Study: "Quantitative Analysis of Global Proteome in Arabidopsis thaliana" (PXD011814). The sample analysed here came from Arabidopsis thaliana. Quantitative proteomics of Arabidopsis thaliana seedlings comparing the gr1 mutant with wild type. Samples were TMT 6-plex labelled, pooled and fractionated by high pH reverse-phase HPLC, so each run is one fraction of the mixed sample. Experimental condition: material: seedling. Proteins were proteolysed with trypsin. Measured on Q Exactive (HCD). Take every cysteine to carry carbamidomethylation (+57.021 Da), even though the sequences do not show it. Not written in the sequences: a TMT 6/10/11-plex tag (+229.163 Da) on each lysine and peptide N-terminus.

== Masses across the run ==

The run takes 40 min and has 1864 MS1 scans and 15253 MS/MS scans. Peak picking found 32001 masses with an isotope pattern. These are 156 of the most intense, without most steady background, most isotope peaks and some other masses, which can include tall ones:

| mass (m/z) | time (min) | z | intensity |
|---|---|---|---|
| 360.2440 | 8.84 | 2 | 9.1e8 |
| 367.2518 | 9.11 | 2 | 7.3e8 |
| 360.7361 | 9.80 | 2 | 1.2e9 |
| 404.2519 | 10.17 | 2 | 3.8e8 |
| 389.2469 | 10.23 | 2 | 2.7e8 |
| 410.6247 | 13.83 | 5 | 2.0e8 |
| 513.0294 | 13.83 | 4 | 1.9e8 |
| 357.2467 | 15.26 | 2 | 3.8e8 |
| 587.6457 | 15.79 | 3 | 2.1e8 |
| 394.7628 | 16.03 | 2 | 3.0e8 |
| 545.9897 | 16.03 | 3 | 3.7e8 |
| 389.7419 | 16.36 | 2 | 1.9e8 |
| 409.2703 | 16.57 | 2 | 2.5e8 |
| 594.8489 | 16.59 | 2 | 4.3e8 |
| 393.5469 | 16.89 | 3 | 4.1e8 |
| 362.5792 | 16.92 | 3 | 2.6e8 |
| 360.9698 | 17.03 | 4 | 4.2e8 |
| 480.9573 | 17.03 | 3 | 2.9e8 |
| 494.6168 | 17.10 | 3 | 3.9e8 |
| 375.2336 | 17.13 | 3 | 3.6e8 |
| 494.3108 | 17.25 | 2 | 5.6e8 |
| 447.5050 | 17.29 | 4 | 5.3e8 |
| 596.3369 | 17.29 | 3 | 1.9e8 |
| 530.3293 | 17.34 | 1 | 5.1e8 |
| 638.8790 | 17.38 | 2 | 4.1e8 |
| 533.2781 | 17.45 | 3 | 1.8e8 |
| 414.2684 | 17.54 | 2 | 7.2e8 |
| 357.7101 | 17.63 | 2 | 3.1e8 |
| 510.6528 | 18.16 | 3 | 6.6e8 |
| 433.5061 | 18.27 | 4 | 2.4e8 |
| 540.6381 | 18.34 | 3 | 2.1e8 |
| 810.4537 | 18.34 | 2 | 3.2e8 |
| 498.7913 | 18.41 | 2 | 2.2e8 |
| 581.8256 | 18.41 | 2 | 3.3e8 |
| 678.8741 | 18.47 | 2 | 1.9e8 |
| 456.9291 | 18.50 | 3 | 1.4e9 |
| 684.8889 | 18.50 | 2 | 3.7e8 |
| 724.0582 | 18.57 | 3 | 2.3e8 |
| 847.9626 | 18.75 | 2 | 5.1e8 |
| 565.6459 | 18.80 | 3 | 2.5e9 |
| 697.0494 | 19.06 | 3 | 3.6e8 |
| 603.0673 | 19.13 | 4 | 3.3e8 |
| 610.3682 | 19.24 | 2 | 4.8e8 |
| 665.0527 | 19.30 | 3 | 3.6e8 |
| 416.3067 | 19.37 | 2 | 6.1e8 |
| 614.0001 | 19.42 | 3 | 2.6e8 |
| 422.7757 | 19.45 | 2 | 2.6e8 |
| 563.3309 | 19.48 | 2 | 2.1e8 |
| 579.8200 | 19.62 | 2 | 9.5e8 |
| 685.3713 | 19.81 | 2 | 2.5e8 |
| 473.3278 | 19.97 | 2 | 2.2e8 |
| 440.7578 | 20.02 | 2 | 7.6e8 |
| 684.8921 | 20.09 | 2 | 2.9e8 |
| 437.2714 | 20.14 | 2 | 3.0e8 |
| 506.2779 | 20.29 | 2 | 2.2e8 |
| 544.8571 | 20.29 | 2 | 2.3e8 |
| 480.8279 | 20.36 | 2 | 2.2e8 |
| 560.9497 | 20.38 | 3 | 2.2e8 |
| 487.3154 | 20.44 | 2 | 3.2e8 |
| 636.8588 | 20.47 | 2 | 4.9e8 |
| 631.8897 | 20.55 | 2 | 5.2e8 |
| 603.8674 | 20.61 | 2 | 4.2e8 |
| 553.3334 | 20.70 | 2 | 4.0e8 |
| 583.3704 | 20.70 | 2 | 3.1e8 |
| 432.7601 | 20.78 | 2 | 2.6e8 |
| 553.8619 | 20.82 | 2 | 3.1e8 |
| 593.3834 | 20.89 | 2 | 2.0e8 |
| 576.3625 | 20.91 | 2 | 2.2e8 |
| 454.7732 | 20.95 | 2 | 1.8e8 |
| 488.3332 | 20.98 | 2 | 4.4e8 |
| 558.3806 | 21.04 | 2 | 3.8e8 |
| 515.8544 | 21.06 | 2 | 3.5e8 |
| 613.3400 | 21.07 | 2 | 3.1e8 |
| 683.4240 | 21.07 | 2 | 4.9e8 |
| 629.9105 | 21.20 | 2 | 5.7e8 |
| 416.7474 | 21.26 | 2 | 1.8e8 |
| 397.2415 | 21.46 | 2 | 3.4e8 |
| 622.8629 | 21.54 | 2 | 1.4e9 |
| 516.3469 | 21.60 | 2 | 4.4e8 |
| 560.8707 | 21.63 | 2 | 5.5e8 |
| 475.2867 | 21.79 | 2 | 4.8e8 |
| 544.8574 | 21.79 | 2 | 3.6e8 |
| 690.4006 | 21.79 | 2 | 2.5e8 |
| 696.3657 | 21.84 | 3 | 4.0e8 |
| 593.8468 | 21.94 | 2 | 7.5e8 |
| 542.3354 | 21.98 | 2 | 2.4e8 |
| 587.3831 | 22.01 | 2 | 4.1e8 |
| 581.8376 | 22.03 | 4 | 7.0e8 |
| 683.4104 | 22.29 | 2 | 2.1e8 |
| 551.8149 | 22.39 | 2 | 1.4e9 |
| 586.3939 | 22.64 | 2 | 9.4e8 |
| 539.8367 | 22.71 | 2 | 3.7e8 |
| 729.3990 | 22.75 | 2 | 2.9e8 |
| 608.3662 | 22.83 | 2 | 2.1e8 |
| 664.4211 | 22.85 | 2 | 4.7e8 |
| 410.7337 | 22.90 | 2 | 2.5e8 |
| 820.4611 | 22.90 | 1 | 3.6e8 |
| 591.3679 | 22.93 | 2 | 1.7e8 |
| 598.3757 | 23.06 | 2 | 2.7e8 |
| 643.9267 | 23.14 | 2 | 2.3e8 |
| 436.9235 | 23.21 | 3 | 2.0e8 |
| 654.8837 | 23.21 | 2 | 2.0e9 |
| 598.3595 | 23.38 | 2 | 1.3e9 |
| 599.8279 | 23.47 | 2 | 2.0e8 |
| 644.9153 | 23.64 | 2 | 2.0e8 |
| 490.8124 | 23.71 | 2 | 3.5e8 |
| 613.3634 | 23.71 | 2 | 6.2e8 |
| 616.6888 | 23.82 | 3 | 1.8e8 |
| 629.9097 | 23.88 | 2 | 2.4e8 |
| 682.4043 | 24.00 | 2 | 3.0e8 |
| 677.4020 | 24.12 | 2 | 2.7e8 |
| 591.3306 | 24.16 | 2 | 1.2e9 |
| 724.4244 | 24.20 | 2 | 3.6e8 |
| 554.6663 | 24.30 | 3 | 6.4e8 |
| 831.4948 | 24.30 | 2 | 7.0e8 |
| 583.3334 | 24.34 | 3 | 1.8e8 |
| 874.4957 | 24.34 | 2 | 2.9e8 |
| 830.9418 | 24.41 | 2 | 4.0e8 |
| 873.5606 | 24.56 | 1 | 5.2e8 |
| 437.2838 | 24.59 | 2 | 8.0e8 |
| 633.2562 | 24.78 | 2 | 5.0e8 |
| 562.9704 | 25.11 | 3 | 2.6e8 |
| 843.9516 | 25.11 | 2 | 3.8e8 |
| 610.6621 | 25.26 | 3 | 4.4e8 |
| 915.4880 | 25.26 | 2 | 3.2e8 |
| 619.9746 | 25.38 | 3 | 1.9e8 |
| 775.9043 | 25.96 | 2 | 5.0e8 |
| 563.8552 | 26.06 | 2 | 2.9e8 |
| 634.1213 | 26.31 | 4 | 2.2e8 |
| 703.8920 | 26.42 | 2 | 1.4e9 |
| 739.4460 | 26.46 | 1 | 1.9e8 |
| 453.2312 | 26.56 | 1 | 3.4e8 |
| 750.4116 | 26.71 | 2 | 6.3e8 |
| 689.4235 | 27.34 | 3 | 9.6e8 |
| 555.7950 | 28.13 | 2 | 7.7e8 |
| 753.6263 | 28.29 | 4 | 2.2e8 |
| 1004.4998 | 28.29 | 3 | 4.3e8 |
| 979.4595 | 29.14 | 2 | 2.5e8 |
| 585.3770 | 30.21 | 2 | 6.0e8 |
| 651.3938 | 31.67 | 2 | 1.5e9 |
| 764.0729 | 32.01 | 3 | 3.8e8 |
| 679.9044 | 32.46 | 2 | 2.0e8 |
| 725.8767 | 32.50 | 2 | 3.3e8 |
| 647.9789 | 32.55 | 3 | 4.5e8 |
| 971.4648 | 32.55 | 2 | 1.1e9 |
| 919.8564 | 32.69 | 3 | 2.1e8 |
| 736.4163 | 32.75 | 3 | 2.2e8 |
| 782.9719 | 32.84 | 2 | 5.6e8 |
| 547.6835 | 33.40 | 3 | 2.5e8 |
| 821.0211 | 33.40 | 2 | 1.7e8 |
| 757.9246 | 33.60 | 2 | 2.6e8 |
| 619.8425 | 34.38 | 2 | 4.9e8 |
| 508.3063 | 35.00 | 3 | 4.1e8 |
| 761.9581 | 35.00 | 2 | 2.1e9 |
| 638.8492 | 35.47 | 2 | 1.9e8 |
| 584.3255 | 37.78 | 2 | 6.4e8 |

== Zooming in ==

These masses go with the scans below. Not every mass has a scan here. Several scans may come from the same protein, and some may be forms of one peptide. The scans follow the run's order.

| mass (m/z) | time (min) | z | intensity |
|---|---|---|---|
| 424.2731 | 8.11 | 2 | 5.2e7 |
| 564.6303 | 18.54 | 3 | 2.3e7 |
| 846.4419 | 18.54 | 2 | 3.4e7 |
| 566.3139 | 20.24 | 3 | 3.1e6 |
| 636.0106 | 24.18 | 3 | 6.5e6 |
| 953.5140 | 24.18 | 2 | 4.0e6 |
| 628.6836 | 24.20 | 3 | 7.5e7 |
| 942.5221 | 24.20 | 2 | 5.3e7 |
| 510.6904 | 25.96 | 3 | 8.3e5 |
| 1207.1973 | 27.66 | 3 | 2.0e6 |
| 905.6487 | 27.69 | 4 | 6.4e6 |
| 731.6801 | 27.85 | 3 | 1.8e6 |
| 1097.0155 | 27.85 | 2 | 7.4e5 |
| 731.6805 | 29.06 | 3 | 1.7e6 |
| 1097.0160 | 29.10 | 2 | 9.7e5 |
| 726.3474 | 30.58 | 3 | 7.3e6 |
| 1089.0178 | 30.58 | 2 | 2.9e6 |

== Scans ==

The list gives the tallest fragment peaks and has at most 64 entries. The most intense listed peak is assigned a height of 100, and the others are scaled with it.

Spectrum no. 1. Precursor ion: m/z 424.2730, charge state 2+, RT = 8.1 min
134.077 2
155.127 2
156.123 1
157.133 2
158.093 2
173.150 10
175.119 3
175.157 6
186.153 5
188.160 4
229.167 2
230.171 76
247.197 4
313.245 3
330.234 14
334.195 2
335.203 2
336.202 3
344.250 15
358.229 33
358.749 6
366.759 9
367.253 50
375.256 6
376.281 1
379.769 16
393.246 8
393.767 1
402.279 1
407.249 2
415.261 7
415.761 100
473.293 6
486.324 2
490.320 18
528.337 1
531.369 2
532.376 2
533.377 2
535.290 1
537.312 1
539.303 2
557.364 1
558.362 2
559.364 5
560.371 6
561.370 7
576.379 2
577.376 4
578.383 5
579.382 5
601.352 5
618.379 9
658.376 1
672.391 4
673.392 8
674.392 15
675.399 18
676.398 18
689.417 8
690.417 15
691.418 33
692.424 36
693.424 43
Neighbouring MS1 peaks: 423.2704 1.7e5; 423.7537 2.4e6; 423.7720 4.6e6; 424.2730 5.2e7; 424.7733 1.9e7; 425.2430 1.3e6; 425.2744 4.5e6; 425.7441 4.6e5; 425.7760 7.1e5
Peak identities: no assignments
Candidate peptides: no confident match

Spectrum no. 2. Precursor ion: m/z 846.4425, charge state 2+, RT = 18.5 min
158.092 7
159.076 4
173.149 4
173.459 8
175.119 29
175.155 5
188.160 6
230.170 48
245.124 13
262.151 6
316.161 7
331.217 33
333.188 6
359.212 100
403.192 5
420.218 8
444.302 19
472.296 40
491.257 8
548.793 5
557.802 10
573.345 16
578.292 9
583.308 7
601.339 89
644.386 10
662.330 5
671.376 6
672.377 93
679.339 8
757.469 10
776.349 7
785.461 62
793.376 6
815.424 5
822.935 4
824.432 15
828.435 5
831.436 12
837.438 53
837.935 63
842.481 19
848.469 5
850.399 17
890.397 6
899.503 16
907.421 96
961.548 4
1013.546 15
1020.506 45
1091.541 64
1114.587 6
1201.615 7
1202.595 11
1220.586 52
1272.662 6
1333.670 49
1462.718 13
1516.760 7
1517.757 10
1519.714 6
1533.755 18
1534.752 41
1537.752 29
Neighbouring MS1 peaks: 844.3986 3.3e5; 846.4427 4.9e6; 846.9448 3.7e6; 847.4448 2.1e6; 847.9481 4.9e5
Peak identities: b1 (359.212), y10 (907.421), b4 (672.377), b3 (601.339), y12 (1091.541), prec-NH3^2 (837.935), b5 (785.461), prec-H2O^2 (837.438), y13 (1220.586), y14 (1333.670), cleaved tag (230.170), y11 (1020.506), b2 (472.296), a1 (331.217), y1 (175.119), a2 (444.302), b6 (842.481), y9 (850.399), a3 (573.345), b7 (899.503), b8 (1013.546), y2-NH3 (245.124), a5 (757.469), a4 (644.386), b14 (1517.757), y6 (578.292), y5 (491.257), y4 (420.218), y7 (679.339), y3-NH3 (316.161), y1-NH3 (158.092), y8-NH3 (776.349), b10 (1201.615), b9 (1114.587), y2 (262.151), b11 (1272.662), y3 (333.188), y10-NH3 (890.397), y8 (793.376), y4-NH3 (403.192), int. SA (159.076)
Candidate peptides:
* EIEAIGGNTSASASR (prob. 0.99)

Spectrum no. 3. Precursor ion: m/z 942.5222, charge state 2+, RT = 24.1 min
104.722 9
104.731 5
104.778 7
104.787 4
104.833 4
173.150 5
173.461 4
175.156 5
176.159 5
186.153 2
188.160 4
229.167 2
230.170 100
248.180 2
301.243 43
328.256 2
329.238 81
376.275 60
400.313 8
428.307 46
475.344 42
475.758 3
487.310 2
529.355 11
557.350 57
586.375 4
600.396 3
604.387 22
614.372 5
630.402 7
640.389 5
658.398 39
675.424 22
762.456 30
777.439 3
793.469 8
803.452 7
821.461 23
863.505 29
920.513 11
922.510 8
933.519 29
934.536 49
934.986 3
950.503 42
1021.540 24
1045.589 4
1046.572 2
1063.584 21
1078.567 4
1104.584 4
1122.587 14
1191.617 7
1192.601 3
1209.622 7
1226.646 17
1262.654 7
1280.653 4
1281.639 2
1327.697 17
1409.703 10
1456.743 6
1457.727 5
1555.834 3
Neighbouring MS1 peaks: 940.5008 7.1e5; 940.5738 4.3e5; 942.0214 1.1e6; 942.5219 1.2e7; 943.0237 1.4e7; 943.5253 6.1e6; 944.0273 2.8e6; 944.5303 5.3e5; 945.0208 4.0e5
Peak identities: cleaved tag (230.170), b1 (329.238), y1 (376.275), b3 (557.350), y7 (934.536), b2 (428.307), a1 (301.243), b6 (950.503), y2 (475.344), b4 (658.398), y5 (762.456), y6 (863.505), prec-H2O^2 (933.519), b7 (1021.540), b5 (821.461), y3 (604.387), y4 (675.424), y8 (1063.584), y9 (1226.646), y10 (1327.697), b8 (1122.587), a3 (529.355), b11 (1409.703), a2 (400.313), a5 (793.469), a6 (922.510), b9 (1209.622), a4 (630.402), b5-H2O (803.452), b10-H2O (1262.654), b9-H2O (1191.617), y11 (1456.743), b4-H2O (640.389), b10 (1280.653), b8-H2O (1104.584), y3-H2O (586.375)
Candidate peptides:
* VVETYEATSAEVK (prob. 0.99)

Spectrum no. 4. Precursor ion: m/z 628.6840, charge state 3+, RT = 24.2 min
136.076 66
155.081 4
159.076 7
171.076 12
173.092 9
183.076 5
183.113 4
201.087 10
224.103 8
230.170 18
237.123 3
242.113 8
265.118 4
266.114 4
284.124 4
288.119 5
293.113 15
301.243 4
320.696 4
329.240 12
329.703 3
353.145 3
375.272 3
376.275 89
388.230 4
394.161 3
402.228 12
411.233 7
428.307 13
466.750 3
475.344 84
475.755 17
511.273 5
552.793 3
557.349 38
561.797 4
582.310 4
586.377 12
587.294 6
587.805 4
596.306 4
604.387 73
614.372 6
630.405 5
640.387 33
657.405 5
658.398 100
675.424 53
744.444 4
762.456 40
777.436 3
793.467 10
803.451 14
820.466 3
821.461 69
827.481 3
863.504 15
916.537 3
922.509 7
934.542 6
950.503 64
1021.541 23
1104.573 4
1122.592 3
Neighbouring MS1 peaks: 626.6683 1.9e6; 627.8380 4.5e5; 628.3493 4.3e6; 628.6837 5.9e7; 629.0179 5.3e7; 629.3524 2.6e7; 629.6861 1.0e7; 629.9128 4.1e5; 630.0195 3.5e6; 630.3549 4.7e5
The same neutral mass as scan 3, in a different charge state and at about the same time. Recurring here: that scan's b8, y1, y2, y3, y4, y5, y6 and y7.
Peak identities: b4 (658.398), y1 (376.275), y2 (475.344), y3 (604.387), b5 (821.461), imm Y (136.076), b6 (950.503), y4 (675.424), y5 (762.456), b3 (557.349), b4-H2O (640.387), b7 (1021.541), cleaved tag (230.170), y6 (863.504), int. YE (293.113), b5-H2O (803.451), b2 (428.307), y3-H2O (586.377), b1 (329.240), int. EA (201.087), a5 (793.467), int. AT (173.092), int. SA (159.076), a6 (922.509), y7 (934.542), a4 (630.405), int. SAE (288.119), int. EA-H2O (183.076), y5-H2O (744.444), int. AT-H2O (155.081), a1 (301.243), int. TY (265.118), b8-H2O (1104.573), b8 (1122.592), y4-NH3^2 (329.703), int. TY-CO (237.123), y7-H2O (916.537), int. ETY (394.161)
Candidate peptides:
* VVETYEATSAEVK (prob. 0.99)

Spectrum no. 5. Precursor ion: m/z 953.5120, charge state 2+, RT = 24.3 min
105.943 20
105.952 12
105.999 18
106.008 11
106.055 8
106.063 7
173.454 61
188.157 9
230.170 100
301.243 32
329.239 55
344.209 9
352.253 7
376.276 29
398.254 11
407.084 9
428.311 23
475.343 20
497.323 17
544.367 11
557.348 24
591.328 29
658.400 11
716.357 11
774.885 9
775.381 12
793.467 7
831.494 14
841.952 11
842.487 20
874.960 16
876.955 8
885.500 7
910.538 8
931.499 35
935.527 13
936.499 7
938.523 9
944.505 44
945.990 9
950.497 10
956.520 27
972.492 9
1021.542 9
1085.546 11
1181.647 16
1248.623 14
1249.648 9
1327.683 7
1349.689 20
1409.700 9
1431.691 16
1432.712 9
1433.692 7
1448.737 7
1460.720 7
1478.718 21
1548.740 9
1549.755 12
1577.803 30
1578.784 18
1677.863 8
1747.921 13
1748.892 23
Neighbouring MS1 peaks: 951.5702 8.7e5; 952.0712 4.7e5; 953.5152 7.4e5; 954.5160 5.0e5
Relative to scan 4, this peptide measures about 21.98 Da heavier. The peaks in common include scan 4's b1, b2, b3, b4, b6, b7, y1 and y2. Moved by the same mass: that scan's y6 to 885.500, y7 to 956.520.
Peak identities: cleaved tag (230.170), b1 (329.239), prec-H2O^2 (944.505), a1 (301.243), y12 (1577.803), y1 (376.276), y7 (956.520), b3 (557.348), b2 (428.311), y11 (1478.718), y10 (1349.689), y2 (475.343), b11 (1431.691), y9 (1248.623), b4 (658.400), y8 (1085.546), b6 (950.497), y7-H2O (938.523), b7 (1021.542), y6 (885.500), y11-H2O (1460.720)
Candidate peptides:
* VVETYEATSAEVK with a sodium ion in place of a proton (+21.982 Da); the site is not settled (prob. 0.90)

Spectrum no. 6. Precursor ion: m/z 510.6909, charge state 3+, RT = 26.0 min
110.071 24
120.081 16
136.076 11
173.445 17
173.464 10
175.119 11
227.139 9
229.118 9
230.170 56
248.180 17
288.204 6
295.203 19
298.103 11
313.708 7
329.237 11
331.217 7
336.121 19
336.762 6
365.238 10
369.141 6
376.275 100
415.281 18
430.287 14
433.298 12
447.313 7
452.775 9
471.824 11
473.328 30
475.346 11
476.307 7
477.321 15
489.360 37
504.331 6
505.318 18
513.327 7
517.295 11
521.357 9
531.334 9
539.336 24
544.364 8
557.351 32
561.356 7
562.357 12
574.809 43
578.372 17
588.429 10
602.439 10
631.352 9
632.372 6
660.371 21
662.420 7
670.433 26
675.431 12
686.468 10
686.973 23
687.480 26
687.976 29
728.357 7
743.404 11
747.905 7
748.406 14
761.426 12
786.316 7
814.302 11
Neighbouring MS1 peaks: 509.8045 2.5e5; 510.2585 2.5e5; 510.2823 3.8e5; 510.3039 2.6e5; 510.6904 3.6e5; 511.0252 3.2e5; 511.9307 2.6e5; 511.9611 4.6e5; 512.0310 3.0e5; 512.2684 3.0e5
Peak identities: y1 (376.275), cleaved tag (230.170), y2 (489.360), b3^2 (415.281), y3 (602.439), b5^2 (521.357), a1 (331.217)
Candidate peptides:
* EIKVILK (prob. 0.20)
* KLELVIK (prob. 0.15)
* KIELVIK (prob. 0.15)
* another sequence or form (prob. 0.50)

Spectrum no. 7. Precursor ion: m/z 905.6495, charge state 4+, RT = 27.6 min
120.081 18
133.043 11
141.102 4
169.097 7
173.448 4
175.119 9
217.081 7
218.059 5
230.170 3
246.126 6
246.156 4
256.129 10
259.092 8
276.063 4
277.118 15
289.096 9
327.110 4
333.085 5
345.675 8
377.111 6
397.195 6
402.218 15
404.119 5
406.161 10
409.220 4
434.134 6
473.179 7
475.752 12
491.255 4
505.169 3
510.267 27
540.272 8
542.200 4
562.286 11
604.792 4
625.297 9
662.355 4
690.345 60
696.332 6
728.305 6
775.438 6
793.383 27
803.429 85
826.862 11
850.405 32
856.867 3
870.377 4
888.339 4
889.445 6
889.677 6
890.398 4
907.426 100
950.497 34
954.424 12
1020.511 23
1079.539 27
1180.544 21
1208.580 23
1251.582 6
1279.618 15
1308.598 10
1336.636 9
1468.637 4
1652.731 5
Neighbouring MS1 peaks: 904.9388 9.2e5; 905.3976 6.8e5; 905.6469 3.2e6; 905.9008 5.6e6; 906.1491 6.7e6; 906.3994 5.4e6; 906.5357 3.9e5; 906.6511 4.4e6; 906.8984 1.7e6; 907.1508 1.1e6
Peak identities: y9 (907.426), b5 (803.429), b4 (690.345), b6 (950.497), y8 (850.405), y7 (793.383), b7 (1079.539), y4 (510.267), y10 (1020.511), b8 (1208.580), y11 (1180.544), imm F (120.081), b9 (1279.618), int. FE (277.118), y19^2 (954.424), y16^2 (826.862), imm C(cam) (133.043), b3 (562.286), y13 (1308.598), int. PAS (256.129), int. FEE (406.161), y5 (625.297), int. AGC (289.096), b10 (1336.636), y1 (175.119), int. EE (259.092), int. PA (169.097), int. DT (217.081), int. PSCGA (473.179), a5 (775.438), y7^2 (397.195), int. GCDT (434.134), int. CDT (377.111), y12 (1251.582), y6 (696.332), int. GC (218.059), int. GCD (333.085), y2 (246.156), y9-NH3 (890.398), y17^2 (870.377), y14 (1468.637), int. CD (276.063), y3 (409.220), int. PA-CO (141.102), cleaved tag (230.170)
Candidate peptides:
* TCAQIFEEAGCDTPASPSCGACLGGPADTYAR (prob. 0.99)

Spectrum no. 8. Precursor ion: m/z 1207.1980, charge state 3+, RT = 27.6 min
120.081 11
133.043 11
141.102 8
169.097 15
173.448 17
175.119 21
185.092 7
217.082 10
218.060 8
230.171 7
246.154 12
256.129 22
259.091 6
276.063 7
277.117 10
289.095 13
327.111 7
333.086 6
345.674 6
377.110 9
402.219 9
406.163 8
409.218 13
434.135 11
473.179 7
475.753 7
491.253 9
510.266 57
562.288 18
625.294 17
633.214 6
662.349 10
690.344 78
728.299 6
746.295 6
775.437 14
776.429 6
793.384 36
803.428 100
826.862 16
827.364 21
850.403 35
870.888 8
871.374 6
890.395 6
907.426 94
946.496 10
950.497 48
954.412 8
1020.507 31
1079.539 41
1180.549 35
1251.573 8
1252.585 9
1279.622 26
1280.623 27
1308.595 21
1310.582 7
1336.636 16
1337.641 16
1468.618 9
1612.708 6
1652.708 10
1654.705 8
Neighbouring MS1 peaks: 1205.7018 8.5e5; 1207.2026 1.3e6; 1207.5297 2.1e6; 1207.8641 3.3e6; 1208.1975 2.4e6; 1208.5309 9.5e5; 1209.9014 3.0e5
Same neutral mass as scan 7, at another charge and at about the same time. Shared peaks include scan 7's y9, y10, y11, y12, y13, y14, y16^2 and y19^2.
Peak identities: b5 (803.428), y9 (907.426), b4 (690.344), y4 (510.266), b6 (950.497), b7 (1079.539), y7 (793.384), y8 (850.403), y11 (1180.549), y10 (1020.507), b9 iso1 (1280.623), b9 (1279.622), int. PAS (256.129), y13 (1308.595), y1 (175.119), y16^2 iso1 (827.364), b3 (562.288), y5 (625.294), b10 iso1 (1337.641), y16^2 (826.862), b10 (1336.636), int. PA (169.097), a5 (775.437), int. AGC (289.095), y3 (409.218), y2 (246.154), imm C(cam) (133.043), int. GCDT (434.135), imm F (120.081), a4 (662.349), y16 (1652.708), int. FE (277.117), int. DT (217.082), b2 (491.253), y14 (1468.618), int. CDT (377.110), y12 iso1 (1252.585), int. FEE (406.163), y12 (1251.573), int. GC (218.060), int. PA-CO (141.102), y19^2 (954.412), int. SP (185.092), int. PSCGA (473.179), cleaved tag (230.171), int. CD (276.063), int. PSCGAC (633.214), int. GCD (333.086), int. EE (259.091), y9-NH3 (890.395)
Candidate peptides:
* TCAQIFEEAGCDTPASPSCGACLGGPADTYAR (prob. 0.99)

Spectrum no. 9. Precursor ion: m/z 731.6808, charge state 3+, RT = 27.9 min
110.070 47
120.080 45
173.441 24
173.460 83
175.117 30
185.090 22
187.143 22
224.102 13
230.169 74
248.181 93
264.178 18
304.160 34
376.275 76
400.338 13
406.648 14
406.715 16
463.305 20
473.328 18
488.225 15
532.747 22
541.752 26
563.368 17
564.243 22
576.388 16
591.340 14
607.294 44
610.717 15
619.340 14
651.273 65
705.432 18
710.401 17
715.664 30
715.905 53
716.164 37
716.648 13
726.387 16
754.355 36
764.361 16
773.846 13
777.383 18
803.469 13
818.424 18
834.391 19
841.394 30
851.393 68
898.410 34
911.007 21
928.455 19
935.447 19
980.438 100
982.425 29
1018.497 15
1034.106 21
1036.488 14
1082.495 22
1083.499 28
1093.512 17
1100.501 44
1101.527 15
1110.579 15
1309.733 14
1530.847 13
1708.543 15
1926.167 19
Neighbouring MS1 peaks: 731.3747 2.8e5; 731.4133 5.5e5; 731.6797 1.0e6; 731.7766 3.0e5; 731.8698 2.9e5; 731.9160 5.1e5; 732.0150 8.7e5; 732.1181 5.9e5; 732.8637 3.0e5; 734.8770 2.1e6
Peak identities: y8 (980.438), cleaved tag (230.169), y7 (851.393), y5 (651.273), imm F (120.080), b3 (607.294), b8 (1100.501), b4 (754.355), b6 (898.410), y2 (304.160), y1 (175.117), b5 (841.394), b8-H2O iso1 (1083.499), b8-H2O (1082.495), y4 (564.243), y9 (1093.512), y6 (764.361)
Candidate peptides:
* TM(ox)EFSGTTIESLSMEER (prob. 0.99)

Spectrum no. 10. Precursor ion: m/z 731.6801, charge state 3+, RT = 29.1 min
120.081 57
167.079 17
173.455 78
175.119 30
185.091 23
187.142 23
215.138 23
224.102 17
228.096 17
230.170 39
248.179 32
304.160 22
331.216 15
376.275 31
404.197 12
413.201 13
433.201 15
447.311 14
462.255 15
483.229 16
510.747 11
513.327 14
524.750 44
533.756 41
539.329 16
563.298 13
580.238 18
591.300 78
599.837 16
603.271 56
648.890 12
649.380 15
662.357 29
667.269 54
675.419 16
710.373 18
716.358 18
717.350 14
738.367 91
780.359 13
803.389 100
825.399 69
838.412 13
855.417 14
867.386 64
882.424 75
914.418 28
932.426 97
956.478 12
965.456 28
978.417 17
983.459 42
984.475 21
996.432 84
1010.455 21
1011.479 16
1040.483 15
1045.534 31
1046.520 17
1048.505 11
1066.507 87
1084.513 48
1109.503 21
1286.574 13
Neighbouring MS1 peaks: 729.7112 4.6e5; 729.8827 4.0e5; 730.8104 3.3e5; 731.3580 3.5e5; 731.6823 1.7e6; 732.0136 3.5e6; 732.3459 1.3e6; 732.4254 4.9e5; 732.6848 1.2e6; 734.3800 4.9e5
Peak identities: y7-CH4SO (803.389), y8-CH4SO (932.426), b4 (738.367), b8-H2O (1066.507), y8 (996.432), b3 (591.300), b6 (882.424), b5 (825.399), y7 (867.386), imm F (120.081), y5-CH4SO (603.271), y5 (667.269), b8 (1084.513), b7 (983.459), cleaved tag (230.170), y1 (175.119), b7-H2O (965.456), int. TI-CO (187.142), int. TI (215.138), y2 (304.160), y9 (1109.503), y6-CH4SO (716.358), a4 (710.373), y4 (580.238), y8-H2O (978.417), y3 (433.201), b1 (331.216), b2 (462.255), a3 (563.298), y6 (780.359)
Candidate peptides:
* TMEFSGTTIESLSM(ox)EER (prob. 0.99)

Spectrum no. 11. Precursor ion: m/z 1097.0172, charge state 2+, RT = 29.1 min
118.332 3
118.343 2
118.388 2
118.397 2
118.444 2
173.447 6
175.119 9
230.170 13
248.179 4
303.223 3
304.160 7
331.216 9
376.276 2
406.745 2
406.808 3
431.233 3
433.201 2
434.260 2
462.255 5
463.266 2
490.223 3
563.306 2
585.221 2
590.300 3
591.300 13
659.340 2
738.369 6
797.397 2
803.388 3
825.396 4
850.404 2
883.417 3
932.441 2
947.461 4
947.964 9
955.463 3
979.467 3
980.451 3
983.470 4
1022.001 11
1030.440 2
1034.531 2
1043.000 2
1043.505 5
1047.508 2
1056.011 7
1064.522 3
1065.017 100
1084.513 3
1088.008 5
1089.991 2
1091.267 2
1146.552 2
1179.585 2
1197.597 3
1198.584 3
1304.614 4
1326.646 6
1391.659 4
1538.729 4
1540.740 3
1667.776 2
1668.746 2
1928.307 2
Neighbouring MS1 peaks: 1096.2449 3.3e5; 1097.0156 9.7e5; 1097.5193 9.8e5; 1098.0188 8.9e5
The same neutral mass as scan 10, at another charge and at about the same time. The peaks in common include that scan's b3, b4, b5, b7, b8, y1, y2 and y3.
Peak identities: prec-CH4SO^2 (1065.017), cleaved tag (230.170), b3 (591.300), y1 (175.119), b1 (331.216), y2 (304.160), b4 (738.369), b10 (1326.646), prec-H2O^2 (1088.008), b2 (462.255), y13-CH4SO (1391.659), b7 (983.470), y14-CH4SO (1538.729), b5 (825.396), b9 (1197.597), y7-CH4SO (803.388), a1 (303.223), b8 (1084.513), a3 (563.306), y3 (433.201), y15-CH4SO (1667.776), a2 (434.260), b9-H2O (1179.585), y10-CH4SO (1146.552)
Candidate peptides:
* TMEFSGTTIESLSM(ox)EER (prob. 0.99)

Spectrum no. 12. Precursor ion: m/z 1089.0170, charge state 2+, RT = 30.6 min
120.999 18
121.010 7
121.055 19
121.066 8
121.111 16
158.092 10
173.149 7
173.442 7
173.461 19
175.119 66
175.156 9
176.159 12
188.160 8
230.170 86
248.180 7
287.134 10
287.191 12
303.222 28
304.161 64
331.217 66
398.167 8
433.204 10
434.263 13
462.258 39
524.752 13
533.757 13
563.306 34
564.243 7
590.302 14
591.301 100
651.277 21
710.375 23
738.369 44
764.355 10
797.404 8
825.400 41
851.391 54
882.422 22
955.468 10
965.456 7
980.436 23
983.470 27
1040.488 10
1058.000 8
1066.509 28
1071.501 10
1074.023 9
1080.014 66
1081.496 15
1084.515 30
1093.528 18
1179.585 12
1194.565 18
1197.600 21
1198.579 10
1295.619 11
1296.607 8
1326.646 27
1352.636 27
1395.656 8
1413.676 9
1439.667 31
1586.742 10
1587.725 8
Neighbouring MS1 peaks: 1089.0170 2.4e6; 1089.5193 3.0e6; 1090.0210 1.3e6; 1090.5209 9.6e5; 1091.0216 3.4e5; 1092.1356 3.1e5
Relative to scan 10, this peptide measures about 16.00 Da lighter. Recurring here: that scan's b4, b5, b6, b7, b8, y1, y2 and y3. Moved by the same mass: that scan's y4 to 564.243, y5 to 651.277, y6 to 764.355, y7 to 851.391, y8 to 980.436.
Peak identities: b3 (591.301), cleaved tag (230.170), prec-H2O^2 (1080.014), b1 (331.217), y1 (175.119), y2 (304.161), y7 (851.391), b4 (738.369), b5 (825.400), b2 (462.258), a3 (563.306), y13 (1439.667), b8 (1084.515), b8-H2O (1066.509), a1 (303.222), b7 (983.470), b10 (1326.646), y12 (1352.636), a4 (710.375), y8 (980.436), b6 (882.422), b9 (1197.600), y5 (651.277), y10 (1194.565), y9 (1093.528), a2 (434.263), b9-H2O (1179.585), y11 (1295.619), y1-NH3 (158.092), y14 (1586.742), y6 (764.355), y3 (433.204), y2-NH3 (287.134), b11 (1413.676), b11-H2O (1395.656), a5 (797.404), b7-H2O (965.456), y4 (564.243)
Candidate peptides:
* TMEFSGTTIESLSMEER (prob. 0.99)

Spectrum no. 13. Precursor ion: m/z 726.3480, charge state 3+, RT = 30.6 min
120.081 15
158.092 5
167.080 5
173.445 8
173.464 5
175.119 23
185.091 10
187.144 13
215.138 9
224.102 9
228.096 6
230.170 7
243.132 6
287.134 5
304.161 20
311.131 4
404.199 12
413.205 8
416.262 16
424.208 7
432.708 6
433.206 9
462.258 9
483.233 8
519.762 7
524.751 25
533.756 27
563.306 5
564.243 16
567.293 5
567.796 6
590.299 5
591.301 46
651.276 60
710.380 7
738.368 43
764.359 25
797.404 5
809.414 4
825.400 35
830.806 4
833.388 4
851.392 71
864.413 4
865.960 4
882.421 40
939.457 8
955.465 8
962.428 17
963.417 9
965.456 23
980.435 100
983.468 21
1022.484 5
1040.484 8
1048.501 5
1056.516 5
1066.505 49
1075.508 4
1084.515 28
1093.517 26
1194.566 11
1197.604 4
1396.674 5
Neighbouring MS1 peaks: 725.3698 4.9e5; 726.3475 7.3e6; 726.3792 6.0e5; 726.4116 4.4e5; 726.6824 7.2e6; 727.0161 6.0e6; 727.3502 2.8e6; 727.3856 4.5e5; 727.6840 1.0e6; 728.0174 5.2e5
Same neutral mass as scan 12, at another charge and at about the same time. Shared peaks include scan 12's y3, y4, y5, y6, y7, y8, y9 and y10.
Peak identities: y8 (980.435), y7 (851.392), y5 (651.276), b8-H2O (1066.505), b3 (591.301), b4 (738.368), b6 (882.421), b5 (825.400), b8 (1084.515), y9 (1093.517), y6 (764.359), y1 (175.119), b7-H2O (965.456), b7 (983.468), y2 (304.161), y8-H2O (962.428), y4 (564.243), imm F (120.081), int. TI-CO (187.144), y10 (1194.566), y3 (433.206), int. TI (215.138), b2 (462.258), cleaved tag (230.170), int. IE (243.132), a5 (797.404), a8 (1056.516), y1-NH3 (158.092), y2-NH3 (287.134), a3 (563.306), y9-H2O (1075.508), b9 (1197.604), y7-H2O (833.388), b6-H2O (864.413)
Candidate peptides:
* TMEFSGTTIESLSMEER (prob. 0.99)

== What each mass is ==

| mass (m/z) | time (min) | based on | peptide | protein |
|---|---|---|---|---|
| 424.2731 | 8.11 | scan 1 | unassigned | - |
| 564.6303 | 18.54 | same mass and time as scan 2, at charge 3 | EIEAIGGNTSASASR | MPPalpha1 (or a close relative) |
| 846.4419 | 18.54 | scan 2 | EIEAIGGNTSASASR | MPPalpha1 (or a close relative) |
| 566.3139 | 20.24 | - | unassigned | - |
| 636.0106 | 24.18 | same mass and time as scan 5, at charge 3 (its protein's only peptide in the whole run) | VVETYEATSAEVK + a sodium ion in place of a proton (+21.982 Da) (site open) | PCAP1 (rests on one peptide) |
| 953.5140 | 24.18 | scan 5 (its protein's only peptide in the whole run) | VVETYEATSAEVK and a sodium ion in place of a proton (+21.982 Da), position not fixed by the fragments | PCAP1 (rests on one peptide) |
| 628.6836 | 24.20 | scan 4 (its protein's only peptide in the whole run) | VVETYEATSAEVK | PCAP1 (rests on one peptide) |
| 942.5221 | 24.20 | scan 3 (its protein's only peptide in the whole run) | VVETYEATSAEVK | PCAP1 (rests on one peptide) |
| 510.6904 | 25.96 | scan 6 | EIKVILK (only a guess) | - |
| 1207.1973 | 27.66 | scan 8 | TCAQIFEEAGCDTPASPSCGACLGGPADTYAR | IIL1 |
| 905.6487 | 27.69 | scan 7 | TCAQIFEEAGCDTPASPSCGACLGGPADTYAR | IIL1 |
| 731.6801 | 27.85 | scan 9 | TM(ox)EFSGTTIESLSMEER | IIL1 |
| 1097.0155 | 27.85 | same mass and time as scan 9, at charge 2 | TM(ox)EFSGTTIESLSMEER | IIL1 |
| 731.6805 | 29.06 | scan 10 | TMEFSGTTIESLSM(ox)EER | IIL1 |
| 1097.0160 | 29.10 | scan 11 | TMEFSGTTIESLSM(ox)EER | IIL1 |
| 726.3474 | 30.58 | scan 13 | TMEFSGTTIESLSMEER | IIL1 |
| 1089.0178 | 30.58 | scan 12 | TMEFSGTTIESLSMEER | IIL1 |

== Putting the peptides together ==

- Scans 7, 8, 9, 10, 11, 12 and 13: 2 peptides of 3-isopropylmalate dehydratase large subunit, chloroplastic (IIL1, Q94AR8). These scans cover residues 271-287 and 427-458 of its 509 residues.